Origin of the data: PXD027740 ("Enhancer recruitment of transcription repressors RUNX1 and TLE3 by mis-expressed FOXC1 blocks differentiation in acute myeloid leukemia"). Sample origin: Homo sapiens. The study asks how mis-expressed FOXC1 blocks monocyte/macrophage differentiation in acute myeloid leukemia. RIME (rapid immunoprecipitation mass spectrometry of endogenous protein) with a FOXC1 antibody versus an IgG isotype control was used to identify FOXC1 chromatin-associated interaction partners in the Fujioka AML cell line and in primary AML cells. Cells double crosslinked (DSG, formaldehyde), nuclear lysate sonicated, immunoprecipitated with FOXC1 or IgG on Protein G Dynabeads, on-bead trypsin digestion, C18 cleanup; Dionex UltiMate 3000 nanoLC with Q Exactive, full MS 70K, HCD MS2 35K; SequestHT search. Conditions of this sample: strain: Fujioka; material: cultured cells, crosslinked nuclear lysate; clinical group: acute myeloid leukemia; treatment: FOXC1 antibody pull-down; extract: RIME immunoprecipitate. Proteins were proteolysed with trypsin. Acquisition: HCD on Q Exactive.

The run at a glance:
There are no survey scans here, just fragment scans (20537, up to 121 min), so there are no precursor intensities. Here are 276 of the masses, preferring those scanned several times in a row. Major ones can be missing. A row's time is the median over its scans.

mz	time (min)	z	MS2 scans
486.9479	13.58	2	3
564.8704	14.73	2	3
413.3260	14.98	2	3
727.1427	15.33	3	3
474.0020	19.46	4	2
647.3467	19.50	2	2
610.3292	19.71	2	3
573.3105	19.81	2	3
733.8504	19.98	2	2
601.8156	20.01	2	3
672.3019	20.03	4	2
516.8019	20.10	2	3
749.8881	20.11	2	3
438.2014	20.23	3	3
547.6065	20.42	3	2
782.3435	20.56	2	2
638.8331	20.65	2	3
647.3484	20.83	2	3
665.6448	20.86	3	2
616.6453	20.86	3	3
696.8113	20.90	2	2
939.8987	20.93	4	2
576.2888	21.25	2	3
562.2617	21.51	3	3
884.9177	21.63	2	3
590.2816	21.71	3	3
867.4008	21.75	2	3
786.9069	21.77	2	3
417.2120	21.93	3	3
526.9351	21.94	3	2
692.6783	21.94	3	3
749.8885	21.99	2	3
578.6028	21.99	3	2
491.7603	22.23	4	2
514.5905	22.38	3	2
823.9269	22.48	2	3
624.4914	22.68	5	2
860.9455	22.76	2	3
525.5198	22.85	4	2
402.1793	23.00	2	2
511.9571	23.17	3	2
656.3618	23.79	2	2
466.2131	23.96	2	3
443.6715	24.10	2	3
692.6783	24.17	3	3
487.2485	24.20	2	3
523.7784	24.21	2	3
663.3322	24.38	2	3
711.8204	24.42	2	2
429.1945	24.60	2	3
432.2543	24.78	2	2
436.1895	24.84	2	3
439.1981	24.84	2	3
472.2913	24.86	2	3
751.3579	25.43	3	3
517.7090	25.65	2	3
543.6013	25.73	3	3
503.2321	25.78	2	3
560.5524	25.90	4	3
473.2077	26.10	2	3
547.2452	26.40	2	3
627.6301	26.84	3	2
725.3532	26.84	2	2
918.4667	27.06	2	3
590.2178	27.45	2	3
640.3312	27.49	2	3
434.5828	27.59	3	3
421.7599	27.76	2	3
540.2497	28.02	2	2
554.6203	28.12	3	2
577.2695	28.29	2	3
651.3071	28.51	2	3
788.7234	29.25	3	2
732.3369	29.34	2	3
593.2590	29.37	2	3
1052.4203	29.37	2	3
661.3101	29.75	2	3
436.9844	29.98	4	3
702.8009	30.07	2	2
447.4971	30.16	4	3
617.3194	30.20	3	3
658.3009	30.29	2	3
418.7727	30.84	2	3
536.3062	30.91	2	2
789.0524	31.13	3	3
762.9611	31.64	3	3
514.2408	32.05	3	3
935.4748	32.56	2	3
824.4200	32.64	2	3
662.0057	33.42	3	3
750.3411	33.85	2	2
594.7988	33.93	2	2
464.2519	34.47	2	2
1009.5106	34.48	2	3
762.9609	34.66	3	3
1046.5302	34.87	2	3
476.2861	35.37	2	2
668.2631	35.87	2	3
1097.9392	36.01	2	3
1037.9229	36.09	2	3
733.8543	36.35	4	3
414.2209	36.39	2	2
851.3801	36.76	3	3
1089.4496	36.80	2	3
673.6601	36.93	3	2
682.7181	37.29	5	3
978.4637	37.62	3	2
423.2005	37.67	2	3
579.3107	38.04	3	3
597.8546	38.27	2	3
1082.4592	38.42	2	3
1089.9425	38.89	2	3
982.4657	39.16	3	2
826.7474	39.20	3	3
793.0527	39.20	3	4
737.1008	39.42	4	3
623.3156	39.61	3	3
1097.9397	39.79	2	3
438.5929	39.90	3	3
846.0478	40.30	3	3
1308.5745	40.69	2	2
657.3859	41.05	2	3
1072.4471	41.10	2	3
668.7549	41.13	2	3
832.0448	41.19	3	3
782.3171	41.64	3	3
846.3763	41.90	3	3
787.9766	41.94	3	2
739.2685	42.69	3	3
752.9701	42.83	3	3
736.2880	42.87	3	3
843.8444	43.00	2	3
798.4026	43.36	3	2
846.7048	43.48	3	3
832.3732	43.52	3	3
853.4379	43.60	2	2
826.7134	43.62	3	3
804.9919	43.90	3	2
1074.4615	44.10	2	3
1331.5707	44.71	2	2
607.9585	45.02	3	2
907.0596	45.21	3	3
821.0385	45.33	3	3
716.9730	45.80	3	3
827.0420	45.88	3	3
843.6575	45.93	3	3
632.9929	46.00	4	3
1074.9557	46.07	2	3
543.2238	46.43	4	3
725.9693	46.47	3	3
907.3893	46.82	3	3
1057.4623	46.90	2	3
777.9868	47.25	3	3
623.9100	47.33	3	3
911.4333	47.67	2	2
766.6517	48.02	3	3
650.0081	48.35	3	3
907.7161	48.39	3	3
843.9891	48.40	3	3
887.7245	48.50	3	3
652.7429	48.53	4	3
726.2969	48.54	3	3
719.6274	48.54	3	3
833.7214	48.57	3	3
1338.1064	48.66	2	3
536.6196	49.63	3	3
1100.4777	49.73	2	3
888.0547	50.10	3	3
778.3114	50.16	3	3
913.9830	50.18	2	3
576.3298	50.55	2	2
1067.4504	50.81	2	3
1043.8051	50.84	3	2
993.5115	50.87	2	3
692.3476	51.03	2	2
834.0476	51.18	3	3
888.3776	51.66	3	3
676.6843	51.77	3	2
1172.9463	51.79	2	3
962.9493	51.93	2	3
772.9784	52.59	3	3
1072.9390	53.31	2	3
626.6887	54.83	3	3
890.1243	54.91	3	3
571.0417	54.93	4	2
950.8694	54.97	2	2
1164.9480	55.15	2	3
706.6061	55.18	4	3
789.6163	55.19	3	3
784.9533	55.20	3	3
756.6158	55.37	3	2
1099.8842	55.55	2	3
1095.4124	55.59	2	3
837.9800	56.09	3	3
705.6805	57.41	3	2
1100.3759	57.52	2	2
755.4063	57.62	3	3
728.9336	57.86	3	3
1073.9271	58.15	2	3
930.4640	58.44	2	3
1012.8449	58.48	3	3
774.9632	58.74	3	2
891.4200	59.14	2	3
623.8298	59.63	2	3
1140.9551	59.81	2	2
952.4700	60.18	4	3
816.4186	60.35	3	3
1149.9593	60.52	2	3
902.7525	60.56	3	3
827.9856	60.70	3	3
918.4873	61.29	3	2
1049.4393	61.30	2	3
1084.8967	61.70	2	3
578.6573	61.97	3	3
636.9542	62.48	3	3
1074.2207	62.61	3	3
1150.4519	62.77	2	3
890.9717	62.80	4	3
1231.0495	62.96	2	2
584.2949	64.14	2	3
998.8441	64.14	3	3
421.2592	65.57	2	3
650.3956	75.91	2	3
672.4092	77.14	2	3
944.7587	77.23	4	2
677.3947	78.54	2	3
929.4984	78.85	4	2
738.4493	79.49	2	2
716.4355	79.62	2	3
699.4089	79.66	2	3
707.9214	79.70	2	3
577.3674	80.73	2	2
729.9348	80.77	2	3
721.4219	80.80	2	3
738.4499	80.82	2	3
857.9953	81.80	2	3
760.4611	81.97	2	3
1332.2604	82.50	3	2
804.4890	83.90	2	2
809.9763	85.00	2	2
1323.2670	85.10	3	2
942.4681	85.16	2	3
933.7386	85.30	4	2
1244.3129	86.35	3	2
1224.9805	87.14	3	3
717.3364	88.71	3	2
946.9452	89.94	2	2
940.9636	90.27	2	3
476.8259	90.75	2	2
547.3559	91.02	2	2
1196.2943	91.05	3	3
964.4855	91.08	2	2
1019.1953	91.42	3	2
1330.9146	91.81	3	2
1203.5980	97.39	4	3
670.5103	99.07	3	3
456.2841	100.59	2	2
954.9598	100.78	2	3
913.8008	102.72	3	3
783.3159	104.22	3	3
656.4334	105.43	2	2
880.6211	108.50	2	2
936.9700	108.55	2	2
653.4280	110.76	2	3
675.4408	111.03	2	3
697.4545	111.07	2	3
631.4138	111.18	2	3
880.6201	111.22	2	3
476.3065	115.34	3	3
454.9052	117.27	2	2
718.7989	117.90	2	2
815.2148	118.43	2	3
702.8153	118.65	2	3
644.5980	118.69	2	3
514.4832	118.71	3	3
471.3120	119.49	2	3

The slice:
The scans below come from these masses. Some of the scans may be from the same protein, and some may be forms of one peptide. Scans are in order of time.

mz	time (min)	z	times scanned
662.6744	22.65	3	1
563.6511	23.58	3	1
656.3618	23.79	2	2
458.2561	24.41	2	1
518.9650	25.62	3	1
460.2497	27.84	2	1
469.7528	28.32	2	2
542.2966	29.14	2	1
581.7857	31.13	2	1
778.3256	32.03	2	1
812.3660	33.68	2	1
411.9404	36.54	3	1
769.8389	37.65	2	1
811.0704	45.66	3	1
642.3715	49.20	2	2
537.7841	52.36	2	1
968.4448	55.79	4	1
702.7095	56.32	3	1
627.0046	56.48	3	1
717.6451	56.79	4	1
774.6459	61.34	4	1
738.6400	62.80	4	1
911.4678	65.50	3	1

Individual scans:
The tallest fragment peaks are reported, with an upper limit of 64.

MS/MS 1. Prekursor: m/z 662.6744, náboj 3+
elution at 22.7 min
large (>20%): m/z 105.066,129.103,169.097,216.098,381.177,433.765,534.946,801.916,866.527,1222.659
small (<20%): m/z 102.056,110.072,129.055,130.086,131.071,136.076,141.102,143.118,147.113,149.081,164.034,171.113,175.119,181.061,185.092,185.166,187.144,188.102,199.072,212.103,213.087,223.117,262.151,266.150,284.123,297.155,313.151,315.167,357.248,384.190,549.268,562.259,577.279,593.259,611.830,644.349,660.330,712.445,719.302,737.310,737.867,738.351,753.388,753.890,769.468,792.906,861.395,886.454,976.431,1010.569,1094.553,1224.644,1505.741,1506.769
Fragment annotation:
* 147.113 = y(1)
* 357.248 = y(3)
* 712.445 = y(7)
* 769.468 = y(8)
* 866.527 = y(9)
* 433.765 = y(9)^2
* 1010.569 = y(11)
* 1222.659 = y(13)
* 611.830 = y(13)^2
* 1505.741 = y(16)
* 753.388 = y(16)^2
* 801.916 = y(17)^2
* 216.098 = b(2)
* 313.151 = b(3)
* 384.190 = b(4)
* 861.395 = b(9)
* 976.431 = b(10)
* 129.103 = y(1)-H2O
* 130.086 = y(1)-NH3
* 660.330 = y(14)-H2O^2
* 792.906 = y(17)-H2O^2
* 199.072 = b(2)-NH3
* 188.102 = a(2)
* 141.102 = internal PA-CO
* 169.097 = internal PA
* 185.092 = internal SP
* 212.103 = internal PGG
* 213.087 = internal DP
* 266.150 = internal PAP
* 284.123 = internal PAD
* 297.155 = internal QPA
* 381.177 = internal PPAD
* 549.268 = internal PAPPAD
* 593.259 = internal PPADPD
* 753.890 = y(16)^2+i
Best candidate: SQPAPPADPDGSPGGAARPIK (firm)
Source protein: Protein lyl-1 (LYL1, P12980)

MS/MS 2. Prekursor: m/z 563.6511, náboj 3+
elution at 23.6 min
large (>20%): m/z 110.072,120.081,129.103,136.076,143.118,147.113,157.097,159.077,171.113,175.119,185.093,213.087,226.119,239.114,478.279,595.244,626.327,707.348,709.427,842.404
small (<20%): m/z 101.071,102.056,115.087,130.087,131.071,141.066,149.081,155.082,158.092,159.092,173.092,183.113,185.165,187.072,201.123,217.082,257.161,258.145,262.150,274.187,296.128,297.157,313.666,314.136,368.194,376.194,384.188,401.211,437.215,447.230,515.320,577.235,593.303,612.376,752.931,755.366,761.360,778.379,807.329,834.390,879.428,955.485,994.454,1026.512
Fragment annotation:
* 147.113 = y(1)
* 515.320 = y(5)
* 612.376 = y(6)
* 709.427 = y(7)
* 752.931 = y(17)^2
* 185.093 = b(2)
* 129.103 = y(1)-H2O
* 130.087 = y(1)-NH3
* 201.123 = y(2)-NH3
* 157.097 = a(2)
Best candidate: SPPGAAASAAAKPPPLSAK (good)
Source protein: Interferon regulatory factor 2-binding protein 2 (IRF2BP2, Q7Z5L9)

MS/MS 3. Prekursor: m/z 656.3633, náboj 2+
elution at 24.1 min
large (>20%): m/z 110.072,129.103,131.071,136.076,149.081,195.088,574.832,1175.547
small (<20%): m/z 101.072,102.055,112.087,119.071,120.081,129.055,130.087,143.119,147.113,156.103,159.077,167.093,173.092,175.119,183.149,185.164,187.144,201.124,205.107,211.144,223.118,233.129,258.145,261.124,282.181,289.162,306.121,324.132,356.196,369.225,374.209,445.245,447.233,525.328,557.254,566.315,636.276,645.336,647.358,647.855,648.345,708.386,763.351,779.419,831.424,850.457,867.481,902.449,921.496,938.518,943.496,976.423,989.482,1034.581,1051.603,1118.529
Fragment annotation:
* 175.119 = y(1)
* 369.225 = y(3)
* 525.328 = y(4)
* 867.481 = y(8)
* 938.518 = y(9)
* 1051.603 = y(10)
* 574.832 = y(11)^2
* 261.124 = b(2)
* 374.209 = b(3)
* 445.245 = b(4)
* 943.496 = b(9)
* 708.386 = y(6)-NH3
* 779.419 = y(7)-NH3
* 850.457 = y(8)-NH3
* 921.496 = y(9)-NH3
* 1034.581 = y(10)-NH3
* 566.315 = y(11)-NH3^2
* 356.196 = b(3)-H2O
* 233.129 = a(2)
* 647.358 = prec-H2O^2
* 647.855 = prec-NH3^2
* 282.181 = internal PLA
* 102.055 = immonium E
* 112.087 = immonium R-NH3
* 136.076 = immonium Y
Best candidate: YPLAAAAERPPR (firm)
Source protein: Interferon regulatory factor 2-binding protein 2 (IRF2BP2, Q7Z5L9)
Another precursor seems to contribute: HGESAWNLENR [z=2] - b(2) 195.088, y(2) 289.162, b(3) 324.132, y(5) 645.336, y(7) 902.449, y(8) 989.482, y(9) 1118.529, y(10) 1175.547

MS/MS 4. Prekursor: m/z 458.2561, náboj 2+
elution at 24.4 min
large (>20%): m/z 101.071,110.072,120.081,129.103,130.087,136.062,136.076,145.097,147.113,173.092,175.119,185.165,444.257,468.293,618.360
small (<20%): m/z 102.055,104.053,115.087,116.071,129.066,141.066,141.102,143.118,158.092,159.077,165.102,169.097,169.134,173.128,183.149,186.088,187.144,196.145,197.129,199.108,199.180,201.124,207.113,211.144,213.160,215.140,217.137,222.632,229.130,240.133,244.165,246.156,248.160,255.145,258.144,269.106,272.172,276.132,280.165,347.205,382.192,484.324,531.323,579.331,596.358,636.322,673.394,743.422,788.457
Fragment annotation:
* 175.119 = y(1)
* 272.172 = y(2)
* 468.293 = y(4)
* 596.358 = y(5)
* 743.422 = y(6)
* 173.092 = b(2)
* 158.092 = y(1)-NH3
* 255.145 = y(2)-NH3
* 579.331 = y(5)-NH3
* 145.097 = a(2)
* 101.071 = immonium Q
* 120.081 = immonium F
Best candidate: TAFQPVPR (firm)
Source protein: Iroquois-class homeodomain protein IRX-3 (IRX3, P78415)

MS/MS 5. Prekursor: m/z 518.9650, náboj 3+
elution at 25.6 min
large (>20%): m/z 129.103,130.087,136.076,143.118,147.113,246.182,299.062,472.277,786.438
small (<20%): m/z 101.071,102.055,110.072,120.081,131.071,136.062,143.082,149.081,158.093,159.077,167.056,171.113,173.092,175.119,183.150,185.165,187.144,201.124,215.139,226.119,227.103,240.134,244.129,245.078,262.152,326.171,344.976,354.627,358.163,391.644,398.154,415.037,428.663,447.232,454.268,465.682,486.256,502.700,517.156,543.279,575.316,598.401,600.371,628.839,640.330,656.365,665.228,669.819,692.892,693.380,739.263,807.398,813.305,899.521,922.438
Fragment annotation:
* 147.113 = y(1)
* 246.182 = y(2)
* 472.277 = y(4)
* 600.371 = y(5)
* 786.438 = y(7)
* 899.521 = y(8)
* 628.839 = y(11)^2
* 692.892 = y(12)^2
* 171.113 = b(2)
* 543.279 = b(5)
* 656.365 = b(6)
* 129.103 = y(1)-H2O
* 130.087 = y(1)-NH3
* 454.268 = y(4)-H2O
* 143.118 = a(2)
* 326.171 = internal PEV
* 358.163 = internal DEL
* 486.256 = internal KDEL
* 102.055 = immonium E
Best candidate: AVKDELLGEKPEVK (firm)
Source protein: Isoform 2 of Nuclear factor 1 C-type (NFIC, P08651-3) (or a close relative)

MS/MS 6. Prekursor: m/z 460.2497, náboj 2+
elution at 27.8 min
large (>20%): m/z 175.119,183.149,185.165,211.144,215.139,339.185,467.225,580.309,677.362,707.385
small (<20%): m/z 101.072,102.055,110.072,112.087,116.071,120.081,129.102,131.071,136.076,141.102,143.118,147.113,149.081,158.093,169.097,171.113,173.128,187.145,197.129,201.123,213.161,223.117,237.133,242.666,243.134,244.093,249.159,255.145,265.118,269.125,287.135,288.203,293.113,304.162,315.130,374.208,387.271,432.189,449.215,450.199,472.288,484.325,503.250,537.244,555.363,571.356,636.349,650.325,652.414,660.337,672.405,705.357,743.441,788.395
Fragment annotation:
* 175.119 = y(1)
* 304.162 = y(2)
* 467.225 = y(3)
* 580.309 = y(4)
* 677.362 = y(5)
* 339.185 = y(5)^2
* 243.134 = b(2)
* 158.093 = y(1)-NH3
* 287.135 = y(2)-NH3
* 449.215 = y(3)-H2O
* 450.199 = y(3)-NH3
* 660.337 = y(5)-NH3
* 788.395 = y(6)-H2O
* 215.139 = a(2)
* 183.149 = internal PL-CO
* 211.144 = internal PL
* 265.118 = internal YE-CO
* 293.113 = internal YE
* 374.208 = internal PLY
* 503.250 = internal EPLY
* 102.055 = immonium E
* 112.087 = immonium R-NH3
* 136.076 = immonium Y
Best candidate: LEPLYER (firm)
Source protein: CCAAT/enhancer-binding protein alpha (CEBPA, P49715)

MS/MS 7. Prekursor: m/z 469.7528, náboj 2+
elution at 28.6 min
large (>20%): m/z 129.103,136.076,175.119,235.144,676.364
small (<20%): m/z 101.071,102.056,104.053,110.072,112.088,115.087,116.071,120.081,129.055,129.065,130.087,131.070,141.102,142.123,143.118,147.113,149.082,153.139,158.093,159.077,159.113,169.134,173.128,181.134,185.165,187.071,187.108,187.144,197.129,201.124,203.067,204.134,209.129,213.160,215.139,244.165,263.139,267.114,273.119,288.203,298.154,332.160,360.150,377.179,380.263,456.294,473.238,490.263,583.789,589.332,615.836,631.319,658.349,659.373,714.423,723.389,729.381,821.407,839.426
Fragment annotation:
* 175.119 = y(1)
* 377.179 = y(3)
* 490.263 = y(4)
* 589.332 = y(5)
* 676.364 = y(6)
* 839.426 = y(7)
* 263.139 = b(2)
* 158.093 = y(1)-NH3
* 273.119 = y(2)-NH3
* 360.150 = y(3)-NH3
* 473.238 = y(4)-NH3
* 658.349 = y(6)-H2O
* 332.160 = b(3)-H2O
* 235.144 = a(2)
* 159.113 = internal SV-CO
* 173.128 = internal LS-CO
* 185.165 = internal VL-CO
* 187.108 = internal SV
* 201.124 = internal LS
* 203.067 = internal SD
* 213.160 = internal VL
* 112.088 = immonium R-NH3
* 136.076 = immonium Y
Best candidate: VYSVLSDR (firm)
Source protein: DnaJ homolog subfamily C member 9 (DNAJC9, Q8WXX5)

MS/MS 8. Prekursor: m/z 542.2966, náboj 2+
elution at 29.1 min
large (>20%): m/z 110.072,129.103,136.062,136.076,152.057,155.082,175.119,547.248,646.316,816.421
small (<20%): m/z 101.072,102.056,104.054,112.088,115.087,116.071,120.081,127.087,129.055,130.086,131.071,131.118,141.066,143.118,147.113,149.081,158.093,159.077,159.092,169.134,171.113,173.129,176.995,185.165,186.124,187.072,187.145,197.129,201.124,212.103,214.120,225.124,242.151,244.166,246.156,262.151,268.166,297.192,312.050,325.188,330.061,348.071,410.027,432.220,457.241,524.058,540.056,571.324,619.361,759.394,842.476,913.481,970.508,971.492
Fragment annotation:
* 175.119 = y(1)
* 432.220 = y(3)
* 547.248 = y(4)
* 646.316 = y(5)
* 759.394 = y(6)
* 816.421 = y(7)
* 913.481 = y(8)
* 457.241 = y(8)^2
* 171.113 = b(2)
* 268.166 = b(3)
* 325.188 = b(4)
* 158.093 = y(1)-NH3
* 143.118 = a(2)
* 297.192 = a(4)
* 212.103 = internal GPG
* 101.072 = immonium Q
* 102.056 = immonium E
* 112.088 = immonium R-NH3
Best candidate: LGPGLVDQER (firm)
Source protein: Trinucleotide repeat-containing gene 18 protein (TNRC18, O15417)

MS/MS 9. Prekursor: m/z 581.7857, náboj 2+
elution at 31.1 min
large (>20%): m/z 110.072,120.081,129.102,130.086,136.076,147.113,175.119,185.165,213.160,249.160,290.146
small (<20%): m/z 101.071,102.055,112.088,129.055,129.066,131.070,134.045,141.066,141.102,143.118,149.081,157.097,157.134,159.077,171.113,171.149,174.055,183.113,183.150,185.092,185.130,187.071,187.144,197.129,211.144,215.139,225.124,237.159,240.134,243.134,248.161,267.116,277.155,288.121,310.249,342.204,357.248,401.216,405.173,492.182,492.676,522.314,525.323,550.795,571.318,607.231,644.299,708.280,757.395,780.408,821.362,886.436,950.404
Fragment annotation:
* 175.119 = y(1)
* 290.146 = y(2)
* 405.173 = y(3)
* 607.231 = y(5)
* 708.280 = y(6)
* 821.362 = y(7)
* 950.404 = y(8)
* 213.160 = b(2)
* 342.204 = b(3)
* 185.165 = a(2)
* 102.055 = immonium E
* 112.088 = immonium R-NH3
Best candidate: VLELTSDN(+0.98)DR (firm)
Source protein: CCAAT/enhancer-binding protein alpha (CEBPA, P49715)

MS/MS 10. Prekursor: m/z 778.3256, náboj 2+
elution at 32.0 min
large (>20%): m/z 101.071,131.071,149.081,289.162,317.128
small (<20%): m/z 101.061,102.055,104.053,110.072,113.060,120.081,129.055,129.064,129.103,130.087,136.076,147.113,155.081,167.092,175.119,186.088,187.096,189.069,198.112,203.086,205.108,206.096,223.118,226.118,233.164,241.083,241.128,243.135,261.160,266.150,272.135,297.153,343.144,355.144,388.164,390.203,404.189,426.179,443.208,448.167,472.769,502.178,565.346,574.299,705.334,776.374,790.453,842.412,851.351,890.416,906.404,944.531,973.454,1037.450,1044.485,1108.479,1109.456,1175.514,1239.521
Fragment annotation:
* 175.119 = y(1)
* 289.162 = y(2)
* 404.189 = y(3)
* 574.299 = y(5)
* 705.334 = y(6)
* 776.374 = y(7)
* 890.416 = y(9)
* 1037.450 = y(10)
* 1108.479 = y(11)
* 1239.521 = y(12)
* 189.069 = b(2)
* 317.128 = b(3)
* 448.167 = b(4)
* 272.135 = y(2)-NH3
* 973.454 = y(10)-CH4SO
* 1044.485 = y(11)-CH4SO
* 502.178 = b(5)-NH3
* 129.064 = internal GA
* 186.088 = internal GQ
* 203.086 = internal MA
* 388.164 = internal GQMA
* 101.071 = immonium Q
* 104.053 = immonium M
Best candidate: MGQMAM(+15.99)GGAMGIN(+0.98)NR (firm)
Source protein: Non-POU domain-containing octamer-binding protein (NONO, Q15233)

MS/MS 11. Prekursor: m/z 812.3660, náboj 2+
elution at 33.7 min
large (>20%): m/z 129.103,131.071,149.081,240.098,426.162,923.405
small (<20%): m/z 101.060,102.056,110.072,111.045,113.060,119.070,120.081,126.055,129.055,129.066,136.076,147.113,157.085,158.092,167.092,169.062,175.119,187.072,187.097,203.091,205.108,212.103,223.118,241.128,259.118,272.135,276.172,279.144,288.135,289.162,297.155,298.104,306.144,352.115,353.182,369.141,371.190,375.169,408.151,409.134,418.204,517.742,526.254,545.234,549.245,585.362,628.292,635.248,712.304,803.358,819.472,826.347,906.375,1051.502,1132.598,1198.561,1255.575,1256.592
Fragment annotation:
* 175.119 = y(1)
* 289.162 = y(2)
* 418.204 = y(3)
* 549.245 = y(4)
* 712.304 = y(5)
* 826.347 = y(6)
* 923.405 = y(7)
* 1051.502 = y(8)
* 526.254 = y(8)^2
* 1198.561 = y(9)
* 1255.575 = y(10)
* 628.292 = y(10)^2
* 240.098 = b(2)
* 369.141 = b(3)
* 426.162 = b(4)
* 158.092 = y(1)-NH3
* 272.135 = y(2)-NH3
* 906.375 = y(7)-NH3
* 517.742 = y(8)-NH3^2
* 352.115 = b(3)-NH3
* 408.151 = b(4)-H2O
* 409.134 = b(4)-NH3
* 212.103 = a(2)
* 803.358 = prec-H2O^2
* 169.062 = internal EG-H2O
* 187.072 = internal EG
* 276.172 = internal FK
* 375.169 = internal PNY
* 635.248 = internal PNYME
* 102.056 = immonium E
* 120.081 = immonium F
* 136.076 = immonium Y
Best candidate: (-17.03)-QQEGFKPNYMENR (firm)
Source protein: Paraspeckle component 1 (PSPC1, Q8WXF1)

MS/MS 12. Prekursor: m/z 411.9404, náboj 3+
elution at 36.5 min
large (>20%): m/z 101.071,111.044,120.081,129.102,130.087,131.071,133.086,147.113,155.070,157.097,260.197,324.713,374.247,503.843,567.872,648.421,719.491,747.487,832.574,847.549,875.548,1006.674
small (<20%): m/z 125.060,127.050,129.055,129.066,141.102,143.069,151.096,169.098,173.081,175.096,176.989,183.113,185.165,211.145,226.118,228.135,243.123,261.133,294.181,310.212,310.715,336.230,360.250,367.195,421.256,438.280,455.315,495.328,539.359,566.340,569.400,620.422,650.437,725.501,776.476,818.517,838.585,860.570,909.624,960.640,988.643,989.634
Fragment annotation:
* 147.113 = y(1)
* 260.197 = y(2)
* 569.400 = y(5)
* 725.501 = y(6)
* 838.585 = y(7)
* 909.624 = y(8)
* 455.315 = y(8)^2
* 1006.674 = y(9)
* 503.843 = y(9)^2
* 336.230 = y(9)^3
* 539.359 = y(10)^2
* 567.872 = y(11)^2
* 157.097 = b(2)
* 228.135 = b(3)
* 875.548 = b(9)
* 438.280 = b(9)^2
* 130.087 = y(1)-NH3
* 495.328 = y(9)-NH3^2
* 129.102 = a(2)
* 847.549 = a(9)
* 101.071 = internal GA-CO
* 129.066 = internal GA
* 141.102 = internal AP-CO
* 169.098 = internal AP
* 211.145 = internal PL
* 226.118 = internal GAP
* 310.212 = internal PLV
* 648.421 = internal PALRPL
Best candidate: VGAPALRPLVIK (firm)
Source protein: CCAAT/enhancer-binding protein alpha (CEBPA, P49715)

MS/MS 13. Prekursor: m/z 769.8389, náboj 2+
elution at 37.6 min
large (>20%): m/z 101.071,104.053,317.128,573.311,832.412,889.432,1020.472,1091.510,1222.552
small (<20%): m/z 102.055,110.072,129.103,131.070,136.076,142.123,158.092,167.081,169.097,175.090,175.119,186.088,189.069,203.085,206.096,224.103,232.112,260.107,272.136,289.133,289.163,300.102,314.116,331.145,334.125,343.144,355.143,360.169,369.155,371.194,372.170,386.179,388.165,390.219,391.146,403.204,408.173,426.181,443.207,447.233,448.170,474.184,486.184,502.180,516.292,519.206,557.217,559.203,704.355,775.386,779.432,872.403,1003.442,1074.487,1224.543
Relative to scan 10, the neutral mass is about 16.97 Da lighter. The peaks in common include scan 10's b(2), b(3), b(4), y(1) and y(2). Shifted by that mass: that scan's y(10) to 1020.472, y(11) to 1091.510, y(12) to 1222.552.
Fragment annotation:
* 175.119 = y(1)
* 289.163 = y(2)
* 403.204 = y(3)
* 516.292 = y(4)
* 573.311 = y(5)
* 704.355 = y(6)
* 775.386 = y(7)
* 832.412 = y(8)
* 889.432 = y(9)
* 1020.472 = y(10)
* 1091.510 = y(11)
* 1222.552 = y(12)
* 189.069 = b(2)
* 317.128 = b(3)
* 448.170 = b(4)
* 519.206 = b(5)
* 158.092 = y(1)-NH3
* 272.136 = y(2)-NH3
* 386.179 = y(3)-NH3
* 872.403 = y(9)-NH3
* 1003.442 = y(10)-NH3
* 1074.487 = y(11)-NH3
* 300.102 = b(3)-NH3
* 502.180 = b(5)-NH3
* 289.133 = a(3)
* 175.090 = internal MA-CO
* 186.088 = internal GQ
* 203.085 = internal MA
* 232.112 = internal QM-CO
* 260.107 = internal QM
* 331.145 = internal QMA
* 334.125 = internal MAM
* 388.165 = internal GQMA
* 391.146 = internal MAMG
* 101.071 = immonium Q
* 104.053 = immonium M
Best candidate: MGQMAMGGAMGINNR (firm)
Source protein: Non-POU domain-containing octamer-binding protein (NONO, Q15233)

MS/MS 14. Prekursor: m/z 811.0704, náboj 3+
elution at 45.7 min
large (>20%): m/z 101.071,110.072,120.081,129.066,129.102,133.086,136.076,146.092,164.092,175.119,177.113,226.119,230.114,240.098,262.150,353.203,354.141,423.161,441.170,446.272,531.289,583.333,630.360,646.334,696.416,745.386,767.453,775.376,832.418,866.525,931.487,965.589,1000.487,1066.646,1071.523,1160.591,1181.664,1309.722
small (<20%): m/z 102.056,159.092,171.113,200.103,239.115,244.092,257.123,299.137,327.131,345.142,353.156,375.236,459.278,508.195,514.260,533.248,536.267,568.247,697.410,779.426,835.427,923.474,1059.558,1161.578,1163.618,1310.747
Fragment annotation:
* 175.119 = y(1)
* 262.150 = y(2)
* 531.289 = y(5)
* 630.360 = y(6)
* 745.386 = y(7)
* 832.418 = y(8)
* 931.487 = y(9)
* 1059.558 = y(10)
* 1160.591 = y(11)
* 533.248 = b(4)
* 646.334 = b(5)
* 775.376 = b(6)
* 1000.487 = b(8)
* 1071.523 = b(9)
* 536.267 = b(9)^2
* 514.260 = y(5)-NH3
* 101.071 = immonium Q
* 102.056 = immonium E
* 110.072 = immonium H
* 120.081 = immonium F
Best candidate: FTFHLEPQAQATQVSDVPATSR as its M+1 isotope (tentative); or FTFHLEPQAQ(+0.98)ATQVSDVPATSR (speculative); or FTFHLEPQAQATQ(+0.98)VSDVPATSR (speculative)
Source protein: Coiled-coil domain-containing protein 22 (CCDC22, O60826)

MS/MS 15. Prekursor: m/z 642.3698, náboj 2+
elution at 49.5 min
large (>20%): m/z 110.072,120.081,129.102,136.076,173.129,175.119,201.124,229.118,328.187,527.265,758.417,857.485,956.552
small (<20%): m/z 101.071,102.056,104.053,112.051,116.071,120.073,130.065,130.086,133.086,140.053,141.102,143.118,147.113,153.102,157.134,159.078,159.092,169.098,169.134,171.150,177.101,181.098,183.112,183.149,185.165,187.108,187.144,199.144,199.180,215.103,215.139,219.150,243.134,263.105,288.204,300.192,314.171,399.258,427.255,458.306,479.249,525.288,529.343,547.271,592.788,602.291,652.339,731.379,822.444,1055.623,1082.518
Fragment annotation:
* 175.119 = y(1)
* 288.204 = y(2)
* 458.306 = y(4)
* 529.343 = y(5)
* 758.417 = y(7)
* 857.485 = y(8)
* 956.552 = y(9)
* 1055.623 = y(10)
* 229.118 = b(2)
* 328.187 = b(3)
* 427.255 = b(4)
* 201.124 = a(2)
* 300.192 = a(3)
* 399.258 = a(4)
* 314.171 = internal DVV
Best candidate: IDVVVN(+0.98)NAGILR (tentative); or IDVVVNN(+0.98)AGILR (tentative)
These differ only in where the modification sits.
Source protein: Peroxisomal multifunctional enzyme type 2 (HSD17B4, P51659)

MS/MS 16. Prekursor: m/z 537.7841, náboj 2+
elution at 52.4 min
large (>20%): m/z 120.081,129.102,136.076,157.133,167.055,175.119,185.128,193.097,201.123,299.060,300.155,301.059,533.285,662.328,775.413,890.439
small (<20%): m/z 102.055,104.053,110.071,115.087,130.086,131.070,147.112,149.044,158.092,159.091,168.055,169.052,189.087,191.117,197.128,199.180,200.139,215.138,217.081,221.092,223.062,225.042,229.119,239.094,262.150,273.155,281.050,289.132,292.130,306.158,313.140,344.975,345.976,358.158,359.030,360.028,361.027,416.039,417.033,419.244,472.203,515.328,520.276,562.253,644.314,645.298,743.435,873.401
Fragment annotation:
* 175.119 = y(1)
* 306.158 = y(2)
* 419.244 = y(3)
* 533.285 = y(4)
* 662.328 = y(5)
* 775.413 = y(6)
* 890.439 = y(7)
* 185.128 = b(2)
* 300.155 = b(3)
* 158.092 = y(1)-NH3
* 289.132 = y(2)-NH3
* 644.314 = y(5)-H2O
* 645.298 = y(5)-NH3
* 157.133 = a(2)
* 201.123 = internal LD-CO
* 229.119 = internal LD
* 358.158 = internal DLE
* 472.203 = internal DLEN
* 102.055 = immonium E
* 104.053 = immonium M
Best candidate: ALDLENIMR (firm)
Source protein: E3 ubiquitin-protein ligase RNF138 (RNF138, Q8WVD3)

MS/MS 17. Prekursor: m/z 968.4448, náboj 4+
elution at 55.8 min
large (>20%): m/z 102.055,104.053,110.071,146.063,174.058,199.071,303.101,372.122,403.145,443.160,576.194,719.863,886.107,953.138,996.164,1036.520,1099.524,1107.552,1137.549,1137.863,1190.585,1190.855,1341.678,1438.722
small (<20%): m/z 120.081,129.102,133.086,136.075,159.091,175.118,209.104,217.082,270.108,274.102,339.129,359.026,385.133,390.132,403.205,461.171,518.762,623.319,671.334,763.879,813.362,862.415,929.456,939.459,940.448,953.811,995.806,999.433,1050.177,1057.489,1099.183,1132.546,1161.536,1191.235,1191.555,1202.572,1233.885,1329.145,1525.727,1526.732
Fragment annotation:
* 175.118 = y(1)
* 623.319 = y(5)
* 939.459 = y(9)
* 1036.520 = y(10)
* 518.762 = y(10)^2
* 1107.552 = y(11)
* 1341.678 = y(13)
* 671.334 = y(13)^2
* 1438.722 = y(14)
* 719.863 = y(14)^2
* 1525.727 = y(15)
* 886.107 = y(25)^3
* 995.806 = y(28)^3
* 1050.177 = y(29)^3
* 1099.183 = y(30)^3
* 1137.549 = y(31)^3
* 174.058 = b(1)
* 303.101 = b(2)
* 390.132 = b(3)
* 461.171 = b(4)
* 576.194 = b(5)
* 372.122 = b(3)-H2O
* 443.160 = b(4)-H2O
* 146.063 = a(1)
* 199.071 = internal ES-H2O
* 209.104 = internal HA
* 217.082 = internal ES
* 274.102 = internal SAD
* 403.145 = internal ESAD
* 403.205 = internal PPHA
* 102.055 = immonium E
* 104.053 = immonium M
* 110.071 = immonium H
* 120.081 = immonium F
* 136.075 = immonium Y
* 1099.524 = y(30)^3+i
Best candidate: (+42.01)-MESADFYEAEPRPPMSSHLQSPPHAPSSAAFGFPR (good)
Source protein: CCAAT/enhancer-binding protein alpha (CEBPA, P49715)

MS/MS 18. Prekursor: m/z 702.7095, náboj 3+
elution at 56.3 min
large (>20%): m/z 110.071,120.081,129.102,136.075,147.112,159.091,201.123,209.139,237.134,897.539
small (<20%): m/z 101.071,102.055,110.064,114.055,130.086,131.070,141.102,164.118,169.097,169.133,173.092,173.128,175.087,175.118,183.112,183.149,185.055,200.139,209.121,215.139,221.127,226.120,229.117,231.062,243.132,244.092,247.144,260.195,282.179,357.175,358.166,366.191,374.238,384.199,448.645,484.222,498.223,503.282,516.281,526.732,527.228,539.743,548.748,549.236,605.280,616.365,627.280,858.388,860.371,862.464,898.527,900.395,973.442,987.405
Fragment annotation:
* 147.112 = y(1)
* 260.195 = y(2)
* 374.238 = y(3)
* 503.282 = y(4)
* 616.365 = y(5)
* 897.539 = y(8)
* 237.134 = b(2)
* 384.199 = b(3)
* 858.388 = b(8)
* 498.223 = b(9)^2
* 548.748 = b(10)^2
* 129.102 = y(1)-H2O
* 130.086 = y(1)-NH3
* 110.064 = b(2)-H2O^2
* 366.191 = b(3)-H2O
* 539.743 = b(10)-H2O^2
* 209.139 = a(2)
* 141.102 = internal PA-CO
* 169.097 = internal PA
* 215.139 = internal TL
* 243.132 = internal LE
* 244.092 = internal EN
* 247.144 = internal VF
* 282.179 = internal LPA
* 357.175 = internal LEN
* 102.055 = immonium E
* 110.071 = immonium H
* 120.081 = immonium F
* 159.091 = immonium W
Best candidate: HVFWGSGSHTLPALLENLK (firm)
Source protein: Transferrin receptor protein 1 (TFRC, P02786)

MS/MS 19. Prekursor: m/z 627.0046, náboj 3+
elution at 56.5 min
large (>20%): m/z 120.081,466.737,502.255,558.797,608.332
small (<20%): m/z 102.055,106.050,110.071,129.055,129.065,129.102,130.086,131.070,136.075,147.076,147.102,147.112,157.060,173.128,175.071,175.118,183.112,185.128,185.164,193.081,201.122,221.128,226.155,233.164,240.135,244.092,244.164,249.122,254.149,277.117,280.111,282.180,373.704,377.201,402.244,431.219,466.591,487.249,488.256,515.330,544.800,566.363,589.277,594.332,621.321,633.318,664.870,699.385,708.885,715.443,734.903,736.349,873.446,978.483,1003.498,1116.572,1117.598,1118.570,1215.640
Fragment annotation:
* 106.050 = y(1)
* 193.081 = y(2)
* 280.111 = y(3)
* 633.318 = b(5)
* 373.704 = b(6)^2
* 431.219 = b(7)^2
* 466.737 = b(8)^2
* 1003.498 = b(9)
* 502.255 = b(9)^2
* 1116.572 = b(10)
* 558.797 = b(10)^2
* 1215.640 = b(11)
* 608.332 = b(11)^2
* 664.870 = b(12)^2
* 175.071 = y(2)-H2O
* 699.385 = b(13)-H2O^2
* 734.903 = b(14)-H2O^2
* 621.321 = prec-NH3^3
* 173.128 = internal LS-CO
* 183.112 = internal LS-H2O
* 185.128 = internal AL
* 201.122 = internal LS
* 110.071 = immonium H
Best candidate: RPQNHLDAALVLSALSSS (firm)
Source protein: Iroquois-class homeodomain protein IRX-3 (IRX3, P78415)

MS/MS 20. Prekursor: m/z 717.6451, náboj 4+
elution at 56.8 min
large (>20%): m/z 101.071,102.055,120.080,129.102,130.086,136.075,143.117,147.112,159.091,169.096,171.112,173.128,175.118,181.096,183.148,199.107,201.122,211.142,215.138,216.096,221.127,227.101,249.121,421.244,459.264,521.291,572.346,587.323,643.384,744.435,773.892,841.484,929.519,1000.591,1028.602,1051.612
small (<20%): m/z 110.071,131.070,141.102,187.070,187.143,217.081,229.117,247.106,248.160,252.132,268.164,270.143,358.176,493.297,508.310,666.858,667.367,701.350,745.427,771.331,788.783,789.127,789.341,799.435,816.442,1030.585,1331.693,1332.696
Fragment annotation:
* 175.118 = y(1)
* 459.264 = y(5)
* 572.346 = y(6)
* 643.384 = y(7)
* 744.435 = y(8)
* 841.484 = y(9)
* 421.244 = y(9)^2
* 1051.612 = y(11)
* 521.291 = b(5)
* 816.442 = b(8)
* 929.519 = b(9)
* 1028.602 = b(10)
* 493.297 = a(5)
* 216.096 = internal GSA
* 252.132 = internal ATP-H2O
* 268.164 = internal AVP
* 270.143 = internal ATP
* 358.176 = internal PLM(+15.99)
* 508.310 = internal PPTLV
* 110.071 = immonium H
Best candidate: RGHAVPPTLVPLM(+15.99)N(+0.98)GSATPLPTALGLGGR (good)
Source protein: Interferon regulatory factor 2-binding protein 2 (IRF2BP2, Q7Z5L9)

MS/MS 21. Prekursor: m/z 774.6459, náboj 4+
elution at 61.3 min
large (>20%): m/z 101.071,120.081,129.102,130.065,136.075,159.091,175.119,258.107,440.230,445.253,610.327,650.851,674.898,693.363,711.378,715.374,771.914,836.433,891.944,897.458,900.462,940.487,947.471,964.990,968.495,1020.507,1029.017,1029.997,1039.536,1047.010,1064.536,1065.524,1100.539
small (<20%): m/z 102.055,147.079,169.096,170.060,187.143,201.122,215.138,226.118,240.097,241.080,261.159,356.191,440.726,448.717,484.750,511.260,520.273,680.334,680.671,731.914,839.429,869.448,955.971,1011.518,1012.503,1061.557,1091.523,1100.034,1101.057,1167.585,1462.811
Fragment annotation:
* 175.119 = y(1)
* 445.253 = y(4)
* 650.851 = y(11)^2
* 715.374 = y(12)^2
* 771.914 = y(13)^2
* 836.433 = y(14)^2
* 900.462 = y(15)^2
* 964.990 = y(16)^2
* 1029.017 = y(17)^2
* 1064.536 = y(18)^2
* 1100.034 = y(19)^2
* 511.260 = b(4)
* 610.327 = b(5)
* 711.378 = b(6)
* 356.191 = b(6)^2
* 897.458 = b(7)
* 968.495 = b(8)
* 484.750 = b(8)^2
* 1039.536 = b(9)
* 520.273 = b(9)^2
* 1167.585 = b(10)
* 891.944 = y(15)-NH3^2
* 955.971 = y(16)-H2O^2
* 1020.507 = y(17)-NH3^2
* 1091.523 = y(19)-NH3^2
* 693.363 = b(6)-H2O
* 440.230 = b(7)-H2O^2
* 440.726 = b(7)-NH3^2
* 201.122 = internal VT
* 240.097 = internal EQ-H2O
* 258.107 = internal EQ
* 101.071 = immonium Q
* 102.055 = immonium E
* 159.091 = immonium W
* 1100.539 = y(19)^2+i
Best candidate: RPEQVTWAAQEQELESLREQLEGVNR (firm)
Source protein: Coiled-coil domain-containing protein 22 (CCDC22, O60826)

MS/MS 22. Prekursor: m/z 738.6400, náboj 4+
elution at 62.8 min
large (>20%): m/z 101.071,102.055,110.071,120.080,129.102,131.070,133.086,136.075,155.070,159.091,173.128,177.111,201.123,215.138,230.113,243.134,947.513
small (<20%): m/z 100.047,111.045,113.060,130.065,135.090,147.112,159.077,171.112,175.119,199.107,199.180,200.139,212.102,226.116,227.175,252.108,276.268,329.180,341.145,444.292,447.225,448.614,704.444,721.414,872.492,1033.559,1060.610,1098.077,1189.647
Fragment annotation:
* 175.119 = y(1)
* 444.292 = y(4)
* 704.444 = y(6)
* 1060.610 = y(9)
* 1189.647 = y(10)
* 872.492 = y(15)^2
* 1033.559 = y(18)^2
* 1098.077 = y(19)^2
* 243.134 = b(2)
* 215.138 = a(2)
* 329.180 = internal TQV
* 101.071 = immonium Q
* 102.055 = immonium E
* 110.071 = immonium H
* 120.080 = immonium F
* 159.091 = immonium W
Best candidate: LETQVWEAHNPLTDKQ(+0.98)IDQFLVVAR (tentative); or LETQVWEAHN(+0.98)PLTDKQIDQFLVVAR (speculative)
These differ only in where the modification sits.
Source protein: Metastasis-associated protein MTA1 (MTA1, Q13330), if the peptide is right

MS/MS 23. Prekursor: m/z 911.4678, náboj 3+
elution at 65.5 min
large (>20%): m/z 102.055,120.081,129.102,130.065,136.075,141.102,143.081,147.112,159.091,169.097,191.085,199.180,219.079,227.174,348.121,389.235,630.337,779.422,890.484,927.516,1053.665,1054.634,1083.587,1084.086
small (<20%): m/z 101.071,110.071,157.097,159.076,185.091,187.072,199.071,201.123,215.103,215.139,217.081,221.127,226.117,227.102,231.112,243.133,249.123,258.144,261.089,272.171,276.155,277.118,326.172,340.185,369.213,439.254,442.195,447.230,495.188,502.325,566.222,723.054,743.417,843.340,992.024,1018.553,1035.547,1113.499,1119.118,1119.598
Fragment annotation:
* 147.112 = y(1)
* 276.155 = y(2)
* 389.235 = y(3)
* 502.325 = y(4)
* 1053.665 = y(9)
* 927.516 = y(18)^2
* 992.024 = y(19)^2
* 1035.547 = y(20)^2
* 1084.086 = y(21)^2
* 1119.598 = y(22)^2
* 219.079 = b(2)
* 348.121 = b(3)
* 495.188 = b(4)
* 566.222 = b(5)
* 129.102 = y(1)-H2O
* 258.144 = y(2)-H2O
* 890.484 = y(17)-NH3^2
* 191.085 = a(2)
* 340.185 = internal PLE
* 439.254 = internal PLEV
* 442.195 = internal PSEGA
* 102.055 = immonium E
* 120.081 = immonium F
Best candidate: SMEFAPSEGAGTQ(+0.98)DAAKPLEVLLLEK (tentative)
Source protein: Homeobox protein cut-like 1 (CUX1, P39880), if the peptide is right

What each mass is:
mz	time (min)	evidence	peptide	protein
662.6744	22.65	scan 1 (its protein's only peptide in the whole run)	SQPAPPADPDGSPGGAARPIK	LYL1 (rests on one peptide)
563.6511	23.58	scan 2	SPPGAAASAAAKPPPLSAK	IRF2BP2
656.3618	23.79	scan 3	YPLAAAAERPPR	IRF2BP2
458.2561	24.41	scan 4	TAFQPVPR	IRX3
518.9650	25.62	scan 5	AVKDELLGEKPEVK	NFIC (or a close relative)
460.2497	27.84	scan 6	LEPLYER	CEBPA
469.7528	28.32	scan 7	VYSVLSDR	DNAJC9
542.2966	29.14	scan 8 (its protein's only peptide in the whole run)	LGPGLVDQER	TNRC18 (rests on one peptide)
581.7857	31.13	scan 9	VLELTSDN(+0.98)DR	CEBPA
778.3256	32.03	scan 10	MGQMAM(+15.99)GGAMGIN(+0.98)NR	NONO
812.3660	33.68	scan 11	(-17.03)-QQEGFKPNYMENR	PSPC1
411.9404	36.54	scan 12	VGAPALRPLVIK	CEBPA
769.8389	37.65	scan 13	MGQMAMGGAMGINNR	NONO
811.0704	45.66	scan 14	FTFHLEPQAQATQVSDVPATSR as its M+1 isotope (modification uncertain)	CCDC22
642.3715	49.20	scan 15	IDVVVN(+0.98)NAGILR (site uncertain)	HSD17B4
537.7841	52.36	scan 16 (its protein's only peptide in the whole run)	ALDLENIMR	RNF138 (rests on one peptide)
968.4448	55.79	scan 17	(+42.01)-MESADFYEAEPRPPMSSHLQSPPHAPSSAAFGFPR	CEBPA
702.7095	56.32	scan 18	HVFWGSGSHTLPALLENLK	TFRC
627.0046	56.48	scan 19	RPQNHLDAALVLSALSSS	IRX3
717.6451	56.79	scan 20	RGHAVPPTLVPLM(+15.99)N(+0.98)GSATPLPTALGLGGR	IRF2BP2
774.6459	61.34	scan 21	RPEQVTWAAQEQELESLREQLEGVNR	CCDC22
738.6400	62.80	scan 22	LETQVWEAHNPLTDKQ(+0.98)IDQFLVVAR (uncertain)	MTA1, if the peptide is right
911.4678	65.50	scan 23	SMEFAPSEGAGTQ(+0.98)DAAKPLEVLLLEK (uncertain)	CUX1, if the peptide is right

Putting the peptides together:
- Scans 2, 3 and 20: 3 peptides of Interferon regulatory factor 2-binding protein 2 (IRF2BP2, Q7Z5L9). These scans cover residues 71-89, 117-128 and 180-208 of its 587 residues.
- Scans 4 and 19: 2 peptides of Iroquois-class homeodomain protein IRX-3 (IRX3, P78415). These scans cover residues 476-501 of its 501 residues.
- Scans 6, 9, 12 and 17: 4 peptides of CCAAT/enhancer-binding protein alpha (CEBPA, P49715). These scans cover residues 1-35, 143-161 and 314-323 of its 358 residues.
- Scans 14 and 21: 2 peptides of Coiled-coil domain-containing protein 22 (CCDC22, O60826). These scans cover residues 299-346 of its 627 residues.